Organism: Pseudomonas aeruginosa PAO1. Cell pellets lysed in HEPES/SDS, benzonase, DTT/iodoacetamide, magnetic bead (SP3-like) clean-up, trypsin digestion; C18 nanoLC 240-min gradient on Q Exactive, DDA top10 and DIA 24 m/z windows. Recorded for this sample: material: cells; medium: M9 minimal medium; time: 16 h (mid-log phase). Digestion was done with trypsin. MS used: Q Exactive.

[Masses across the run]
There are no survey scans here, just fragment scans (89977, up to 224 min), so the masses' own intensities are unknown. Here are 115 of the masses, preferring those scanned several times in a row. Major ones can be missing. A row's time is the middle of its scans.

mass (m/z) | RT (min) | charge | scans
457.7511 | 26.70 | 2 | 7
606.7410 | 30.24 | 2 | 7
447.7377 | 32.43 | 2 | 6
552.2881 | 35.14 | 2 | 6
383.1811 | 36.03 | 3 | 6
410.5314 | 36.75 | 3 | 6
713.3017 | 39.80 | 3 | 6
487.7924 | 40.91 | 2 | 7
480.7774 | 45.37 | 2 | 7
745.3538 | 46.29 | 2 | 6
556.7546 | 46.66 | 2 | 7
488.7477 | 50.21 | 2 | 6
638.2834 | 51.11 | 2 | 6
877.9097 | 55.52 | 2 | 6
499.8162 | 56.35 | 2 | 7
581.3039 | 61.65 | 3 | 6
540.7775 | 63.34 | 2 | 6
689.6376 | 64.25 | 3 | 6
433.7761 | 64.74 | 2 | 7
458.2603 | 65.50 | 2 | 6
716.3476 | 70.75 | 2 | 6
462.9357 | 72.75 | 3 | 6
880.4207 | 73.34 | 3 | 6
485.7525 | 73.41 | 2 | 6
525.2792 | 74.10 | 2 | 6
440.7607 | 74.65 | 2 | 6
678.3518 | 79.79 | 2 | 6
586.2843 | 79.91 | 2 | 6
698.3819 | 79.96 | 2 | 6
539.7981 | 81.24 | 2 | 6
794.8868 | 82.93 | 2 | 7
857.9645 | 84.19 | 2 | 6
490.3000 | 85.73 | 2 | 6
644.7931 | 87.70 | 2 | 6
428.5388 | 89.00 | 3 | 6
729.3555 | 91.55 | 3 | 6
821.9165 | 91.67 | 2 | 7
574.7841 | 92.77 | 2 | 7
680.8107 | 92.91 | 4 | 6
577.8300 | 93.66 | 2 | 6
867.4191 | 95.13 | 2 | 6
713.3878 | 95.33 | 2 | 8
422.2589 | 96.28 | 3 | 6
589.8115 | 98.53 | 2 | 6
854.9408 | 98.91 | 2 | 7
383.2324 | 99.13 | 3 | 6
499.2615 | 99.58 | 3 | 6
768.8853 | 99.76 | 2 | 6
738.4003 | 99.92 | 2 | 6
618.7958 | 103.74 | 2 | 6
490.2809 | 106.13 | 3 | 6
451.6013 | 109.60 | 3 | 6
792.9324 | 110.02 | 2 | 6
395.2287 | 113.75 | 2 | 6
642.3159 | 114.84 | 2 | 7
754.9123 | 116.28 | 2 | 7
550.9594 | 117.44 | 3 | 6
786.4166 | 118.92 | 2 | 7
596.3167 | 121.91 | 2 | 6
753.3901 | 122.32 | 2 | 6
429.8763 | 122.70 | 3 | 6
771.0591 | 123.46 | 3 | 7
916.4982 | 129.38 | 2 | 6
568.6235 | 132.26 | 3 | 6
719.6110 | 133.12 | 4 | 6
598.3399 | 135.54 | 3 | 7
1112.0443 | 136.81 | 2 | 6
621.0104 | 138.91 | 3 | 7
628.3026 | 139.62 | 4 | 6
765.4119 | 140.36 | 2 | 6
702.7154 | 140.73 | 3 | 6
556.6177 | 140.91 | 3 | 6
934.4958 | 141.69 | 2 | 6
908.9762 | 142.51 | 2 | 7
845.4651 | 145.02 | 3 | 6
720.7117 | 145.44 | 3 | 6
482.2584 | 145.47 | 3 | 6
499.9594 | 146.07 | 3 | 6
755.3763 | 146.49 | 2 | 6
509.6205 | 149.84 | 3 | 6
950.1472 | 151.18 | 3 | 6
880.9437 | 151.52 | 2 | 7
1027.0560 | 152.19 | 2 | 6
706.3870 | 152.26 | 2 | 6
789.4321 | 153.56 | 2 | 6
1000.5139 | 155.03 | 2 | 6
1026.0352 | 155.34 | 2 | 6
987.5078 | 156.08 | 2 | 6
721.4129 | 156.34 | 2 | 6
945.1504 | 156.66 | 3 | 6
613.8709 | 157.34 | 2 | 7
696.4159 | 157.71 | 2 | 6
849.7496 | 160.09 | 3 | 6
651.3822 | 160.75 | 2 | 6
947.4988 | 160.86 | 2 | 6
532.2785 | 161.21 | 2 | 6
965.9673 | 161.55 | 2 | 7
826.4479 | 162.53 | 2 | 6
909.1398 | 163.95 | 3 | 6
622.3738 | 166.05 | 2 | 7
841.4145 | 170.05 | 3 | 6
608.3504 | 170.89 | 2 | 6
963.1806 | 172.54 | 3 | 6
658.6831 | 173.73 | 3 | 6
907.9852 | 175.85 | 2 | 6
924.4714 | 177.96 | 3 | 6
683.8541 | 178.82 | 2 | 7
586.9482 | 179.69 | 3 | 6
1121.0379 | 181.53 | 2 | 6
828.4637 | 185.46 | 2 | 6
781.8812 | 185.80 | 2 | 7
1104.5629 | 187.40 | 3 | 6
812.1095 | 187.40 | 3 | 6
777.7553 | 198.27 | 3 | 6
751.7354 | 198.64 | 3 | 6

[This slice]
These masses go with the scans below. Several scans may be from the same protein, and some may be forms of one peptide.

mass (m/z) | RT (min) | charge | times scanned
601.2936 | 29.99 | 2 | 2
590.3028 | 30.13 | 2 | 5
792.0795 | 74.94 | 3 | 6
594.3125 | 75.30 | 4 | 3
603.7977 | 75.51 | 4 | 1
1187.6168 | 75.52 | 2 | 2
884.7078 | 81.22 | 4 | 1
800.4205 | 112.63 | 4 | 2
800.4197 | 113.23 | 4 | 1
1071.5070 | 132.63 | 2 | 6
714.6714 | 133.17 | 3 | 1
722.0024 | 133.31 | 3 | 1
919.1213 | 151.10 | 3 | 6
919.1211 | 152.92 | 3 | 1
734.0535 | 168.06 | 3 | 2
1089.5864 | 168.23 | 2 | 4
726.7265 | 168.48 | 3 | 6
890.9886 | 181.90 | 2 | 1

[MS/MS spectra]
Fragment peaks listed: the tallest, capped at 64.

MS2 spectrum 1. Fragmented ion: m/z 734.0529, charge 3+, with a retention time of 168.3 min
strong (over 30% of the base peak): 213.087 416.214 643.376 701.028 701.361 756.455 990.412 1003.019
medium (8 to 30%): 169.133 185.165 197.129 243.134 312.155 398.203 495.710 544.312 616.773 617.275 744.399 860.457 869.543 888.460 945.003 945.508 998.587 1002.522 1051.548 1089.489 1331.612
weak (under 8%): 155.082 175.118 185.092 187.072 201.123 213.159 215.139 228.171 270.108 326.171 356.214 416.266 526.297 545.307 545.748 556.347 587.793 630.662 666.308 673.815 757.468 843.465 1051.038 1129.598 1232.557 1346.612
First choice: VPDIGNGEGEVIELLVKPGDK + a sodium ion in place of a proton (+21.982 Da) (site open)
ID confidence: fairly high
Runners-up: -
Ion assignments: 416.21 (y4), 544.31 (y5), 643.38 (y6), 756.46 (y7), 869.54 (y8), 998.59 (y9), 556.35 (y10^2), 888.46 (y17^2), 945.00 (y18^2), 1002.52 (y19^2), 1051.04 (y20^2), 701.03 (y20^3), 197.13 (b2), 312.16 (b3), 990.41 (b10), 1089.49 (b11), 1331.61 (b13), 398.20 (y4-H2O), 526.30 (y5-H2O), 169.13 (a2), 155.08 (internal-PG), 185.09 (internal-PD-CO), 185.17 (internal-VI-CO), 187.07 (internal-GE), 213.09 (internal-PD), 213.16 (internal-VI), 215.14 (internal-IE-CO), 228.17 (internal-VK), 243.13 (internal-IE), 270.11 (internal-PGD), 326.17 (internal-PDI), 701.36 (y20^3 iso1), 945.51 (y18^2 iso1), 1003.02 (y19^2 iso1)

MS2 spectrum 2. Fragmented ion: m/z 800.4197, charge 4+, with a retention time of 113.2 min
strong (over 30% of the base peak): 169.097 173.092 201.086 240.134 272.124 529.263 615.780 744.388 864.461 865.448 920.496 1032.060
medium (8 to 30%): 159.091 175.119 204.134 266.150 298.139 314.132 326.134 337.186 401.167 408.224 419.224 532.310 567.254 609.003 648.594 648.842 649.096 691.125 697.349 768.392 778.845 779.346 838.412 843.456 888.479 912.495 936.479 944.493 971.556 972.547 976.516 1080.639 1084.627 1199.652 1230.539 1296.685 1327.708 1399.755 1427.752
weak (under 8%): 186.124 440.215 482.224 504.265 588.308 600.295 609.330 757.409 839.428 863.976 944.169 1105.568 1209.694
First choice: AEAPAPAPSESKPAAPAAASVQDIKVPDIGSAGK
ID confidence: high
Runners-up: -
Ion assignments: 204.13 (y2), 419.22 (y5), 532.31 (y6), 744.39 (y8), 843.46 (y9), 971.56 (y10), 1084.63 (y11), 1199.65 (y12), 1327.71 (y13), 757.41 (y15^2), 863.98 (y18^2), 912.50 (y19^2), 1032.06 (y22^2), 864.46 (y27^3), 920.50 (y29^3), 944.17 (y30^3), 976.52 (y31^3), 201.09 (b2), 272.12 (b3), 440.22 (b5), 936.48 (b21^2), 186.12 (y2-H2O), 1105.57 (b24-H2O^2), 173.09 (a2), 169.10 (internal-AP), 240.13 (internal-APA), 266.15 (internal-PAP), 298.14 (internal-EAP), 314.13 (internal-PSE), 337.19 (internal-APAP), 401.17 (internal-PSES), 408.22 (internal-PAAPA), 482.22 (internal-PAPSE), 529.26 (internal-PSESK)

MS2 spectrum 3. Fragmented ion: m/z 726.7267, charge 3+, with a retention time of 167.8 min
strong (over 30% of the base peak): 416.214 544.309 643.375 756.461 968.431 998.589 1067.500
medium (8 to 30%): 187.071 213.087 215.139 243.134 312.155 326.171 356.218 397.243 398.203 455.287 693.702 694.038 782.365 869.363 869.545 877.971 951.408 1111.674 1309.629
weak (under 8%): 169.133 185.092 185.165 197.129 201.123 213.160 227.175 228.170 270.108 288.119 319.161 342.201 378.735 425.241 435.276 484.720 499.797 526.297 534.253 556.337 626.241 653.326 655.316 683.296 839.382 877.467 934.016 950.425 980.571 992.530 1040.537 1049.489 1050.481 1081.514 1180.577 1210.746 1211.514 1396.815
Relative to scan 1, the neutral mass is about 21.98 Da lighter. Shared peaks include that scan's b3, y4, y5, y6, y7, y8, y9 and y10^2. Moved by the same mass, divided by the ion's charge: that scan's b10 to 968.43, b11 to 1067.50, b13 to 1309.63, y17^2 to 877.47, y18^2 to 934.02.
First choice: VPDIGNGEGEVIELLVKPGDK
ID confidence: fairly high
Runners-up: PVDIGNGEGEVIELLVKPGDK [very low]
The order of two neighbouring residues is in doubt.
Ion assignments, taking the likeliest candidate: 319.16 (y3), 416.21 (y4), 544.31 (y5), 643.38 (y6), 756.46 (y7), 378.74 (y7^2), 869.55 (y8), 435.28 (y8^2), 998.59 (y9), 499.80 (y9^2), 1111.67 (y10), 556.34 (y10^2), 1210.75 (y11), 1396.82 (y13), 877.47 (y17^2), 934.02 (y18^2), 693.70 (y20^3), 197.13 (b2), 312.16 (b3), 425.24 (b4), 653.33 (b7), 782.37 (b8), 839.38 (b9), 968.43 (b10), 1067.50 (b11), 1180.58 (b12), 1309.63 (b13), 398.20 (y4-H2O), 526.30 (y5-H2O), 980.57 (y9-H2O), 950.43 (b10-H2O), 951.41 (b10-NH3), 1049.49 (b11-H2O), 1050.48 (b11-NH3), 169.13 (a2), 397.24 (a4), 185.09 (internal-PD-CO), 185.17 (internal-VI-CO), 187.07 (internal-GE), 213.09 (internal-PD), 213.16 (internal-VI), 215.14 (internal-IE-CO), 227.18 (internal-LL), 228.17 (internal-VK), 243.13 (internal-IE), 270.11 (internal-PGD), 326.17 (internal-PDI), 342.20 (internal-EVI), 356.22 (internal-IEL), 455.29 (internal-VIEL), 694.04 (y20^3 iso1), 877.97 (y17^2 iso1)

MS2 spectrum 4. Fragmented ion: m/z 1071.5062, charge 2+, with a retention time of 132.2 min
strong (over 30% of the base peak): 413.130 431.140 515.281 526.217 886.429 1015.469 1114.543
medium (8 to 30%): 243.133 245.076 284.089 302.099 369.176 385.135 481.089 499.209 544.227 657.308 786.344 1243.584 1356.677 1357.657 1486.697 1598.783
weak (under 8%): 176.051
First choice: EGDEILELEVEGGEQPAEAK
ID confidence: high
Runners-up: -
Ion assignments: 515.28 (y5), 886.43 (y9), 1015.47 (y10), 1114.54 (y11), 1243.58 (y12), 1356.68 (y13), 1598.78 (y15), 302.10 (b3), 431.14 (b4), 544.23 (b5), 657.31 (b6), 786.34 (b7), 284.09 (b3-H2O), 413.13 (b4-H2O), 526.22 (b5-H2O), 243.13 (internal-EI), 245.08 (internal-DE), 369.18 (internal-PAEA)

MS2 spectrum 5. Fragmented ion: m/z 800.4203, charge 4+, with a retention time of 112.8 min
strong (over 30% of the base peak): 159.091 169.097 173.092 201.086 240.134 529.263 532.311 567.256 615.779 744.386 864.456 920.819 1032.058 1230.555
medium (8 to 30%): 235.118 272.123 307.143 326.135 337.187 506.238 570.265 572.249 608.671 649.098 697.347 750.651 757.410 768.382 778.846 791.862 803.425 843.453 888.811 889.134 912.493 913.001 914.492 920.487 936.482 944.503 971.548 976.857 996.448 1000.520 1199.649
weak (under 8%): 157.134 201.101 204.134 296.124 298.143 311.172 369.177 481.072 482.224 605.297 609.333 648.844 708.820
The same precursor as scan 2 and at about the same time. The peaks in common include scan 2's y9, y10, y12, y15^2, y19^2, y22^2, y27^3 and y29^3.
First choice: AEAPAPAPSESKPAAPAAASVQDIKVPDIGSAGK
ID confidence: fairly high
Runners-up: -
Ion assignments: 204.13 (y2), 532.31 (y6), 744.39 (y8), 843.45 (y9), 971.55 (y10), 1199.65 (y12), 757.41 (y15^2), 912.49 (y19^2), 608.67 (y19^3), 1032.06 (y22^2), 864.46 (y27^3), 920.49 (y29^3), 201.09 (b2), 272.12 (b3), 369.18 (b4), 936.48 (b21^2), 173.09 (a2), 240.13 (internal-APA), 311.17 (internal-AAPA), 337.19 (internal-APAP), 482.22 (internal-PAPSE), 529.26 (internal-PSESK), 913.00 (y19^2 iso1)

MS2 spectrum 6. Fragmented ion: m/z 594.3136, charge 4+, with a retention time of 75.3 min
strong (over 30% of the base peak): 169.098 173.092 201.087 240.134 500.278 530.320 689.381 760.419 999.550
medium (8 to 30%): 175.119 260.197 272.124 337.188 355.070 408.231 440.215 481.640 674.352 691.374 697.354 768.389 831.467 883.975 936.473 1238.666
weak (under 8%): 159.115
Against scan 2, the neutral mass is about 824.42 Da lighter. The peaks in common include scan 2's b2, b3, b5 and b21^2. Shifted by that mass, divided by the ion's charge: scan 2's y11 to 260.20 (y2 here), y19^2 to 500.28 (y10^2 here).
First choice: AEAPAPAPSESKPAAPAAASVQDIK
ID confidence: high
Runners-up: -
Ion assignments: 260.20 (y2), 689.38 (y6), 760.42 (y7), 831.47 (y8), 999.55 (y10), 500.28 (y10^2), 1238.67 (y13), 883.98 (y18^2), 768.39 (y24^3), 201.09 (b2), 272.12 (b3), 440.22 (b5), 936.47 (b21^2), 173.09 (a2), 169.10 (internal-AP), 240.13 (internal-APA), 337.19 (internal-APAP)

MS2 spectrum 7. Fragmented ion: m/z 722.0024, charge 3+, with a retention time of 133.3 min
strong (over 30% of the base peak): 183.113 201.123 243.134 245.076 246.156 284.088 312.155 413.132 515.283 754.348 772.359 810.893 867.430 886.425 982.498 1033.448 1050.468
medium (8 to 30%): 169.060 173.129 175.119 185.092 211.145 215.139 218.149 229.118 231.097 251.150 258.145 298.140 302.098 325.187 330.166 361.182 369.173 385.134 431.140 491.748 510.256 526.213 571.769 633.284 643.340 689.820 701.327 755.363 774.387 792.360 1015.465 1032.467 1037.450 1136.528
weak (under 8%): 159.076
Against scan 4, this peptide measures about 21.99 Da heavier. Recurring here: scan 4's b3, b4, y5 and y9. Moved by the same mass: that scan's y10 to 1037.45, y11 to 1136.53.
First choice: EGDEILELEVEGGEQPAEAK with a sodium ion in place of a proton (+21.982 Da); the site is not settled
ID confidence: fairly high
Runners-up: -
Ion assignments: 218.15 (y2), 515.28 (y5), 258.15 (y5^2), 643.34 (y6), 886.43 (y9), 1037.45 (y10), 1136.53 (y11), 633.28 (y12^2), 689.82 (y13^2), 754.35 (y14^2), 810.89 (y15^2), 867.43 (y16^2), 302.10 (b3), 431.14 (b4), 201.12 (y2-NH3), 330.17 (y3-NH3), 755.36 (y7-NH3), 169.06 (b2-H2O), 284.09 (b3-H2O), 413.13 (b4-H2O), 526.21 (b5-H2O), 159.08 (a2), 215.14 (internal-EI-CO), 229.12 (internal-EV), 243.13 (internal-EI), 245.08 (internal-DE), 298.14 (internal-PAE), 369.17 (internal-PAEA)

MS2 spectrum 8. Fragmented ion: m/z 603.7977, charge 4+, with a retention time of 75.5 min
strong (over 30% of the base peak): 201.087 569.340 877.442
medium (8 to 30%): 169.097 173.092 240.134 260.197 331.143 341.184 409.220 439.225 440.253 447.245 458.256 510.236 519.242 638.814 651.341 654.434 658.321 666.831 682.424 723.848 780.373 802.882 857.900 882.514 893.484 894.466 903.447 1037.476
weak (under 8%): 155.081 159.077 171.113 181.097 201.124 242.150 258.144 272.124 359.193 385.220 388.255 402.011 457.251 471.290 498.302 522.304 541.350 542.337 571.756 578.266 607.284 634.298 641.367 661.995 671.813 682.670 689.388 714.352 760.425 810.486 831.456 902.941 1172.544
First choice: none found

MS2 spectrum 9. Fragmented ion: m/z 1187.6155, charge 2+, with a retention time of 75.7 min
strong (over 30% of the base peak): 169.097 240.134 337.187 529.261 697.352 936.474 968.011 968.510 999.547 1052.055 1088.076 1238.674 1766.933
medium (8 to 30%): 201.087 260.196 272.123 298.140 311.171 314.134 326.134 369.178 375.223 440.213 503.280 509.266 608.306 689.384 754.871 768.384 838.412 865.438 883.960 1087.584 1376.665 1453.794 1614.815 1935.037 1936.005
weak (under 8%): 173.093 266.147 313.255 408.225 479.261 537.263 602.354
Same neutral mass as scan 6, at another charge and at about the same time. Recurring here: that scan's b3, b5, b21^2, y2, y6, y10, y13 and y18^2.
First choice: AEAPAPAPSESKPAAPAAASVQDIK
ID confidence: high
Runners-up: -
Ion assignments: 260.20 (y2), 375.22 (y3), 503.28 (y4), 602.35 (y5), 689.38 (y6), 999.55 (y10), 1238.67 (y13), 1453.79 (y15), 1766.93 (y18), 883.96 (y18^2), 1935.04 (y20), 968.01 (y20^2), 1052.06 (y22^2), 1087.58 (y23^2), 201.09 (b2), 272.12 (b3), 369.18 (b4), 440.21 (b5), 537.26 (b6), 608.31 (b7), 1614.82 (b18), 936.47 (b21^2), 173.09 (a2), 169.10 (internal-AP), 240.13 (internal-APA), 266.15 (internal-PAP), 298.14 (internal-EAP), 311.17 (internal-AAPA), 314.13 (internal-PSE), 337.19 (internal-APAP), 408.23 (internal-PAAPA), 479.26 (internal-PAAPAA), 529.26 (internal-PSESK)

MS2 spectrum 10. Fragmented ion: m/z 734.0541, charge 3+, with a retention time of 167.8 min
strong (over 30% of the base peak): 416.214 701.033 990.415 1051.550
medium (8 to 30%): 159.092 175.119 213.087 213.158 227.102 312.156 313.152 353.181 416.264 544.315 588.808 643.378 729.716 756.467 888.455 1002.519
First choice: VPDIGNGEGEVIELLVKPGDK with a sodium ion in place of a proton (+21.982 Da) (unlocalised)
ID confidence: low
Runners-up: -
Ion assignments: 416.21 (y4), 544.32 (y5), 643.38 (y6), 756.47 (y7), 888.46 (y17^2), 1002.52 (y19^2), 701.03 (y20^3), 312.16 (b3), 990.42 (b10), 213.09 (internal-PD), 213.16 (internal-VI)

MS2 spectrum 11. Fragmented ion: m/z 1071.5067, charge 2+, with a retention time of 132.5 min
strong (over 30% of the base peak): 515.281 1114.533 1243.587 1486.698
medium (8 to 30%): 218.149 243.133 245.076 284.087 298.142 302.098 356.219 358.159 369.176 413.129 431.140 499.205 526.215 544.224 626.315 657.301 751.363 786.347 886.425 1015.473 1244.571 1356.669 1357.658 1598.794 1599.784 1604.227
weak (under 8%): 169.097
Same precursor as scan 4 and at about the same time. The peaks in common include scan 4's b7, y5, y9, y10, y11, y12, y13 and y15.
First choice: EGDEILELEVEGGEQPAEAK
ID confidence: high
Runners-up: -
Ion assignments: 218.15 (y2), 515.28 (y5), 886.43 (y9), 1015.47 (y10), 1114.53 (y11), 1243.59 (y12), 1356.67 (y13), 1598.79 (y15), 302.10 (b3), 431.14 (b4), 544.22 (b5), 657.30 (b6), 786.35 (b7), 626.32 (y6-NH3), 284.09 (b3-H2O), 413.13 (b4-H2O), 526.22 (b5-H2O), 169.10 (internal-PA), 243.13 (internal-EI), 245.08 (internal-DE), 298.14 (internal-PAE), 356.22 (internal-EIL), 358.16 (internal-DEI), 369.18 (internal-PAEA)

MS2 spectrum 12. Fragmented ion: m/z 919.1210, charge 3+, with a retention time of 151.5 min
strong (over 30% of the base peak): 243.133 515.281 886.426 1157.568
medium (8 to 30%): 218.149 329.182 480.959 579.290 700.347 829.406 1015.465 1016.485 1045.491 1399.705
Against scan 11, the neutral mass is about 613.34 Da heavier. The peaks in common include that scan's y2, y5, y9 and y10. Moved by the same mass: that scan's b5 to 1157.57 (b11 here), b7 to 1399.71 (b13 here).
First choice: VGDTLKEGDEILELEVEGGEQPAEAK
ID confidence: fairly high
Runners-up: -
Ion assignments: 218.15 (y2), 515.28 (y5), 829.41 (y8), 886.43 (y9), 1015.47 (y10), 1157.57 (b11), 579.29 (b11^2), 1399.71 (b13), 700.35 (b13^2), 329.18 (y3-H2O), 243.13 (internal-EI)

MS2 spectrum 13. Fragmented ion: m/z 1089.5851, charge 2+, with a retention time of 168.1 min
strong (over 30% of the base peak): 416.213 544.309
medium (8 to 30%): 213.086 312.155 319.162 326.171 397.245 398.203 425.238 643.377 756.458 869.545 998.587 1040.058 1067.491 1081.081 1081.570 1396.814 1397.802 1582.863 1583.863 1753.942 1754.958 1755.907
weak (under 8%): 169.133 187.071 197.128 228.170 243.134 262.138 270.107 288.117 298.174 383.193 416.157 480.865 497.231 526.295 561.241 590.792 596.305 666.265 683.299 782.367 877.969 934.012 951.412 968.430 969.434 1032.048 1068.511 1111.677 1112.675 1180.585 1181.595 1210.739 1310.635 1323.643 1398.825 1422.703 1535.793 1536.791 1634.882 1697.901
Same neutral mass as scan 3, at another charge and at about the same time. Shared peaks include that scan's y6, y7, y8, y9, y10, y11, y13 and y18^2.
First choice: VPDIGNGEGEVIELLVKPGDK
ID confidence: high
Runners-up: -
Ion assignments: 262.14 (y2), 319.16 (y3), 416.21 (y4), 544.31 (y5), 643.38 (y6), 756.46 (y7), 869.55 (y8), 998.59 (y9), 1111.68 (y10), 1210.74 (y11), 1396.81 (y13), 1582.86 (y15), 1753.94 (y17), 934.01 (y18^2), 1040.06 (y20^2), 197.13 (b2), 312.16 (b3), 425.24 (b4), 596.31 (b6), 782.37 (b8), 968.43 (b10), 1067.49 (b11), 1180.59 (b12), 1422.70 (b14), 1535.79 (b15), 1634.88 (b16), 398.20 (y4-H2O), 526.30 (y5-H2O), 951.41 (b10-NH3), 169.13 (a2), 397.25 (a4), 1081.08 (prec-NH3^2), 187.07 (internal-GE), 213.09 (internal-PD), 228.17 (internal-VK), 243.13 (internal-IE), 270.11 (internal-PGD), 326.17 (internal-PDI), 383.19 (internal-PDIG), 969.43 (b10 iso1), 1112.68 (y10 iso1), 1181.60 (b12 iso1), 1536.79 (b15 iso1), 1583.86 (y15 iso1), 1754.96 (y17 iso1)

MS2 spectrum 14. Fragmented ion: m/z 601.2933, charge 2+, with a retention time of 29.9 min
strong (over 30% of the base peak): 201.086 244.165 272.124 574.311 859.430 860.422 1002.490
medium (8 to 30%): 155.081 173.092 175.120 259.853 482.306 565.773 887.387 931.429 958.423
First choice: AEAAPAQPEAPK with a sodium ion in place of a proton (+21.982 Da) (unlocalised)
ID confidence: fairly high
Runners-up: -
Ion assignments: 244.17 (y2), 859.43 (y8), 565.77 (y11^2), 201.09 (b2), 272.12 (b3), 887.39 (b9), 958.42 (b10), 173.09 (a2)

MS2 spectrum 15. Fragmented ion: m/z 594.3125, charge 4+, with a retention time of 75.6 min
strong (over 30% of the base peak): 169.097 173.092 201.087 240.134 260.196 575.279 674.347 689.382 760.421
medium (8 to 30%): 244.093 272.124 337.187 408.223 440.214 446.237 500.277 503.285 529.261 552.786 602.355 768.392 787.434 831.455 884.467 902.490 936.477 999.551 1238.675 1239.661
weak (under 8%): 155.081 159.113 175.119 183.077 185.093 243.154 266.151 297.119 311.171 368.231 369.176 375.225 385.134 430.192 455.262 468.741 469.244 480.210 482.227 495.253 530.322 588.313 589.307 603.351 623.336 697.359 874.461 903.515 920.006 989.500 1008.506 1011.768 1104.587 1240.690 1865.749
Same precursor as scan 6 and at about the same time. Recurring here: scan 6's y2, y6, y7, y8, y10, y10^2, y13 and y24^3.
First choice: AEAPAPAPSESKPAAPAAASVQDIK
ID confidence: high
Runners-up: -
Ion assignments: 260.20 (y2), 375.23 (y3), 503.29 (y4), 602.36 (y5), 689.38 (y6), 760.42 (y7), 831.46 (y8), 902.49 (y9), 999.55 (y10), 500.28 (y10^2), 1238.68 (y13), 768.39 (y24^3), 201.09 (b2), 272.12 (b3), 369.18 (b4), 440.21 (b5), 936.48 (b21^2), 183.08 (b2-H2O), 173.09 (a2), 169.10 (internal-AP), 185.09 (internal-PS), 240.13 (internal-APA), 244.09 (internal-QD), 266.15 (internal-PAP), 311.17 (internal-AAPA), 337.19 (internal-APAP), 368.23 (internal-KPAA), 408.22 (internal-PAAPA), 430.19 (internal-SVQD), 482.23 (internal-PAPSE), 529.26 (internal-PSESK)

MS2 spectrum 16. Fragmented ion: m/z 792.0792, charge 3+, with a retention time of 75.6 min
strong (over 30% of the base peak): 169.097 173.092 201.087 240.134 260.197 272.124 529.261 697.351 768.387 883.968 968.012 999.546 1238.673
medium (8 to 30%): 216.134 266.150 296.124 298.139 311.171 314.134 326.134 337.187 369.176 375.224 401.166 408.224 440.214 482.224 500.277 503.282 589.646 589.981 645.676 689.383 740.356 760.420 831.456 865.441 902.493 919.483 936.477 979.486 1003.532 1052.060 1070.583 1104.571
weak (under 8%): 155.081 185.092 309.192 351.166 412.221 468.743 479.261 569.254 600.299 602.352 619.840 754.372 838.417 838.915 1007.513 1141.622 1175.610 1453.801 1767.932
Same neutral mass as scan 9, in a different charge state and at about the same time. The peaks in common include scan 9's y5, y6, y10, y13, y15, y18^2, y20^2 and y22^2.
First choice: AEAPAPAPSESKPAAPAAASVQDIK
ID confidence: high
Runners-up: -
Ion assignments: 260.20 (y2), 375.22 (y3), 503.28 (y4), 602.35 (y5), 689.38 (y6), 760.42 (y7), 831.46 (y8), 902.49 (y9), 999.55 (y10), 500.28 (y10^2), 1070.58 (y11), 1141.62 (y12), 1238.67 (y13), 619.84 (y13^2), 1453.80 (y15), 883.97 (y18^2), 919.48 (y19^2), 968.01 (y20^2), 1003.53 (y21^2), 1052.06 (y22^2), 201.09 (b2), 272.12 (b3), 369.18 (b4), 440.21 (b5), 936.48 (b21^2), 351.17 (b4-H2O), 173.09 (a2), 412.22 (a5), 169.10 (internal-AP), 185.09 (internal-PS), 216.13 (internal-SK), 240.13 (internal-APA), 266.15 (internal-PAP), 296.12 (internal-PSE-H2O), 298.14 (internal-EAP), 311.17 (internal-AAPA), 314.13 (internal-PSE), 337.19 (internal-APAP), 401.17 (internal-PSES), 408.22 (internal-PAAPA), 479.26 (internal-PAAPAA), 482.22 (internal-PAPSE), 529.26 (internal-PSESK), 569.25 (internal-PAPSES)

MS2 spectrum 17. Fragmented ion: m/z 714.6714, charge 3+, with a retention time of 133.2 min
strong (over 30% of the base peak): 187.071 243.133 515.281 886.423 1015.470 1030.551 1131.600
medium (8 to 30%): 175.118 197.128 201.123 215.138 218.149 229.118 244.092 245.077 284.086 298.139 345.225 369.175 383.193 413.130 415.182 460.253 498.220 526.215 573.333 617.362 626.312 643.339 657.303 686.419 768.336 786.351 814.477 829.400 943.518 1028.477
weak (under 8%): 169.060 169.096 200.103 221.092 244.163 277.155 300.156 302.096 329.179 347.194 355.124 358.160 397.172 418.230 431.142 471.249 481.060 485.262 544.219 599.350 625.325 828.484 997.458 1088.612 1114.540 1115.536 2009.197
The same neutral mass as scan 4, in a different charge state. The peaks in common include that scan's b4, b5, b6, b7, y5, y9, y10 and y11.
First choice: EGDEILELEVEGGEQPAEAK
ID confidence: high
Runners-up: -
Ion assignments: 218.15 (y2), 347.19 (y3), 418.23 (y4), 515.28 (y5), 643.34 (y6), 829.40 (y8), 886.42 (y9), 1015.47 (y10), 1114.54 (y11), 187.07 (b2), 302.10 (b3), 431.14 (b4), 544.22 (b5), 657.30 (b6), 786.35 (b7), 1028.48 (b9), 201.12 (y2-NH3), 329.18 (y3-H2O), 625.33 (y6-H2O), 626.31 (y6-NH3), 997.46 (y10-H2O), 169.06 (b2-H2O), 284.09 (b3-H2O), 413.13 (b4-H2O), 526.22 (b5-H2O), 768.34 (b7-H2O), 169.10 (internal-PA), 215.14 (internal-EI-CO), 229.12 (internal-EV), 243.13 (internal-EI), 244.09 (internal-EGG), 245.08 (internal-DE), 298.14 (internal-PAE), 358.16 (internal-DEI), 369.18 (internal-PAEA), 415.18 (internal-GDEI), 485.26 (internal-EILE), 1115.54 (y11 iso1)

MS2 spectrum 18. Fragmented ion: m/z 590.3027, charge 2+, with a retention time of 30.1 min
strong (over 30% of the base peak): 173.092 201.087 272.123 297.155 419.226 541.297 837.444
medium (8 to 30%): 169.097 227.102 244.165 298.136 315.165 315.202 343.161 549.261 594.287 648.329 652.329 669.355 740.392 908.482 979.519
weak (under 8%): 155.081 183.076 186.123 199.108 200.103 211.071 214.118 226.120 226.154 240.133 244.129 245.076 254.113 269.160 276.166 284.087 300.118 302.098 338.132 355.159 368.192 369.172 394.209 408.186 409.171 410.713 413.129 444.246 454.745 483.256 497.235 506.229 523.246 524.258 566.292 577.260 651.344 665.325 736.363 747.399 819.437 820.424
Relative to scan 14, this peptide measures about 21.98 Da lighter. Shared peaks include scan 14's b2, b3 and y2. Moved by the same mass: scan 14's y8 to 837.44.
First choice: AEAAPAQPEAPK
ID confidence: high
Runners-up: -
Ion assignments: 244.17 (y2), 315.20 (y3), 444.25 (y4), 541.30 (y5), 669.36 (y6), 740.39 (y7), 837.44 (y8), 419.23 (y8^2), 908.48 (y9), 454.75 (y9^2), 979.52 (y10), 201.09 (b2), 272.12 (b3), 343.16 (b4), 736.36 (b8), 226.15 (y2-H2O), 651.34 (y6-H2O), 652.33 (y6-NH3), 819.44 (y8-H2O), 820.42 (y8-NH3), 410.71 (y8-NH3^2), 183.08 (b2-H2O), 254.11 (b3-H2O), 173.09 (a2), 244.13 (a3), 315.17 (a4), 169.10 (internal-AP), 199.11 (internal-PE-CO), 200.10 (internal-AQ), 226.12 (internal-QP), 227.10 (internal-PE), 240.13 (internal-AAP), 297.16 (internal-PAQ), 355.16 (internal-QPE), 368.19 (internal-APAQ), 394.21 (internal-PAQP), 594.29 (internal-PAQPEA)

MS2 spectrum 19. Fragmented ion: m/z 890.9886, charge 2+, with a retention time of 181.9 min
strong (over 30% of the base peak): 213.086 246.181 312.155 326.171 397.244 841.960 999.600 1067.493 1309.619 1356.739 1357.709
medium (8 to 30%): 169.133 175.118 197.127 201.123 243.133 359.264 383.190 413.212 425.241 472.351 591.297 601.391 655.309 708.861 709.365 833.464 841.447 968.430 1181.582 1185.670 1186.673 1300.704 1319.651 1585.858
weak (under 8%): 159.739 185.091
Against scan 13, the neutral mass is about 397.19 Da lighter. The peaks in common include that scan's b2, b3, b4, b10 and b11. Moved by the same mass: scan 13's y6 to 246.18 (y2 here), y7 to 359.26 (y3 here), y8 to 472.35 (y4 here), y9 to 601.39 (y5 here), y13 to 999.60 (y9 here).
First choice: VPDIGNGEGEVIELLVK
ID confidence: high
Runners-up: -
Ion assignments: 246.18 (y2), 359.26 (y3), 472.35 (y4), 601.39 (y5), 999.60 (y9), 1185.67 (y11), 1356.74 (y13), 841.45 (y16^2), 197.13 (b2), 312.16 (b3), 425.24 (b4), 968.43 (b10), 1067.49 (b11), 1309.62 (b13), 169.13 (a2), 397.24 (a4), 185.09 (internal-PD-CO), 213.09 (internal-PD), 243.13 (internal-IE), 326.17 (internal-PDI), 383.19 (internal-PDIG)

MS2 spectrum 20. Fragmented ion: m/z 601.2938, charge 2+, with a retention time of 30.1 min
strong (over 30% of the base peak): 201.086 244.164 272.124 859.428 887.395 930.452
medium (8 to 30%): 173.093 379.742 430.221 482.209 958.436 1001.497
First choice: AEAAPAQPEAPK + a sodium ion in place of a proton (+21.982 Da) (site open)
ID confidence: low
Runners-up: -
Ion assignments: 244.16 (y2), 859.43 (y8), 430.22 (y8^2), 930.45 (y9), 1001.50 (y10), 201.09 (b2), 272.12 (b3), 887.40 (b9), 958.44 (b10), 173.09 (a2)

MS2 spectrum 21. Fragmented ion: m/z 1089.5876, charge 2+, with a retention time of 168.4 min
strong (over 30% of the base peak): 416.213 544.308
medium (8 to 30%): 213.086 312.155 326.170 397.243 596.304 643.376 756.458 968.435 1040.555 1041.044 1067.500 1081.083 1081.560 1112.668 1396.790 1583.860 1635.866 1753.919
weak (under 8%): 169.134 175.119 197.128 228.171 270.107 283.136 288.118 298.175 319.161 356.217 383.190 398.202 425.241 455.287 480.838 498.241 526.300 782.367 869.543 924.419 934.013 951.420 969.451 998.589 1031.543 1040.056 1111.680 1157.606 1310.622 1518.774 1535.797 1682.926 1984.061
The same neutral mass as scan 3, in a different charge state. The peaks in common include scan 3's y5, y6, y7, y8, y9, y10, y13 and y18^2.
First choice: VPDIGNGEGEVIELLVKPGDK
ID confidence: high
Runners-up: -
Ion assignments: 319.16 (y3), 416.21 (y4), 544.31 (y5), 643.38 (y6), 756.46 (y7), 869.54 (y8), 998.59 (y9), 1111.68 (y10), 1396.79 (y13), 1753.92 (y17), 934.01 (y18^2), 1040.06 (y20^2), 197.13 (b2), 312.16 (b3), 425.24 (b4), 596.30 (b6), 782.37 (b8), 968.44 (b10), 1067.50 (b11), 1535.80 (b15), 398.20 (y4-H2O), 526.30 (y5-H2O), 1031.54 (y20-NH3^2), 1518.77 (b15-NH3), 169.13 (a2), 397.24 (a4), 1081.08 (prec-NH3^2), 213.09 (internal-PD), 228.17 (internal-VK), 270.11 (internal-PGD), 326.17 (internal-PDI), 356.22 (internal-IEL), 383.19 (internal-PDIG), 455.29 (internal-VIEL)

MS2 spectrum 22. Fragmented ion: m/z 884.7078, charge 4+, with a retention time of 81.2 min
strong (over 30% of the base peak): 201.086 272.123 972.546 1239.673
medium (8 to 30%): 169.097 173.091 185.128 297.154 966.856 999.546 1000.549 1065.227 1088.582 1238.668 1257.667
First choice: AEAAPAQPEAPKAEAPAPAPSESKPAAPAAASVQDIK at M+1
ID confidence: low
Runners-up: -
Ion assignments: 999.55 (y10), 1238.67 (y13), 201.09 (b2), 272.12 (b3), 173.09 (a2), 169.10 (internal-AP), 297.15 (internal-PAQ), 1000.55 (y10 iso1), 1239.67 (y13 iso1)

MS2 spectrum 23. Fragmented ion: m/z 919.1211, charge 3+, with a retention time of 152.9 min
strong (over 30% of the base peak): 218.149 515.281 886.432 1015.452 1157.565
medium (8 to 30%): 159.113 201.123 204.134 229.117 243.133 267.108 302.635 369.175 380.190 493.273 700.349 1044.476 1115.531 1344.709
The same precursor as scan 12. Shared peaks include scan 12's b11, b13^2, y2 and y5.
First choice: VGDTLKEGDEILELEVEGGEQPAEAK
ID confidence: fairly high
Runners-up: -
Ion assignments: 218.15 (y2), 515.28 (y5), 1044.48 (b10), 1157.57 (b11), 700.35 (b13^2), 201.12 (y2-NH3), 229.12 (internal-EV), 243.13 (internal-EI), 369.18 (internal-PAEA)

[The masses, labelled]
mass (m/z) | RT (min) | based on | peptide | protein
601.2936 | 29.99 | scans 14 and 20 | AEAAPAQPEAPK plus a sodium ion in place of a proton (+21.982 Da), site not determined | aceF
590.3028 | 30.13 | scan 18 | AEAAPAQPEAPK | aceF
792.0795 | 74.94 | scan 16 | AEAPAPAPSESKPAAPAAASVQDIK | aceF
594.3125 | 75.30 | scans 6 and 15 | AEAPAPAPSESKPAAPAAASVQDIK | aceF
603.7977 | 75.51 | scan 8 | unassigned | -
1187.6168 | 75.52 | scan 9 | AEAPAPAPSESKPAAPAAASVQDIK | aceF
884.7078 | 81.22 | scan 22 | AEAAPAQPEAPKAEAPAPAPSESKPAAPAAASVQDIK at M+1 (uncertain) | aceF, if the peptide is right
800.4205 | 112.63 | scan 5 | AEAPAPAPSESKPAAPAAASVQDIKVPDIGSAGK | aceF
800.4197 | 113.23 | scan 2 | AEAPAPAPSESKPAAPAAASVQDIKVPDIGSAGK | aceF
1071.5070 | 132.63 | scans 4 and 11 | EGDEILELEVEGGEQPAEAK | aceF
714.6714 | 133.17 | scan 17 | EGDEILELEVEGGEQPAEAK | aceF
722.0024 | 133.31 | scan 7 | EGDEILELEVEGGEQPAEAK, carrying a sodium ion in place of a proton (+21.982 Da) at an undetermined site | aceF
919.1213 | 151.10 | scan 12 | VGDTLKEGDEILELEVEGGEQPAEAK | aceF
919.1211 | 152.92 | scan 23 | VGDTLKEGDEILELEVEGGEQPAEAK | aceF
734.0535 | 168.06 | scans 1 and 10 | VPDIGNGEGEVIELLVKPGDK, carrying a sodium ion in place of a proton (+21.982 Da) at an undetermined site | aceF
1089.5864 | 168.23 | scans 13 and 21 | VPDIGNGEGEVIELLVKPGDK | aceF
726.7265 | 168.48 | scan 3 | VPDIGNGEGEVIELLVKPGDK | aceF
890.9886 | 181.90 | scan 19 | VPDIGNGEGEVIELLVK | aceF

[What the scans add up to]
- Scans 1, 2, 3, 4, 5, 6, 7, 9, 11, 12, 13, 14, 15, 16, 17, 18, 19, 21 and 23: 7 peptides of Dihydrolipoyllysine-residue acetyltransferase component of pyruvate dehydrogenase complex (aceF, Q59638). These scans cover residues 7-27 and 61-132 of its 547 residues. Scans 10, 20 and 22 may belong here too.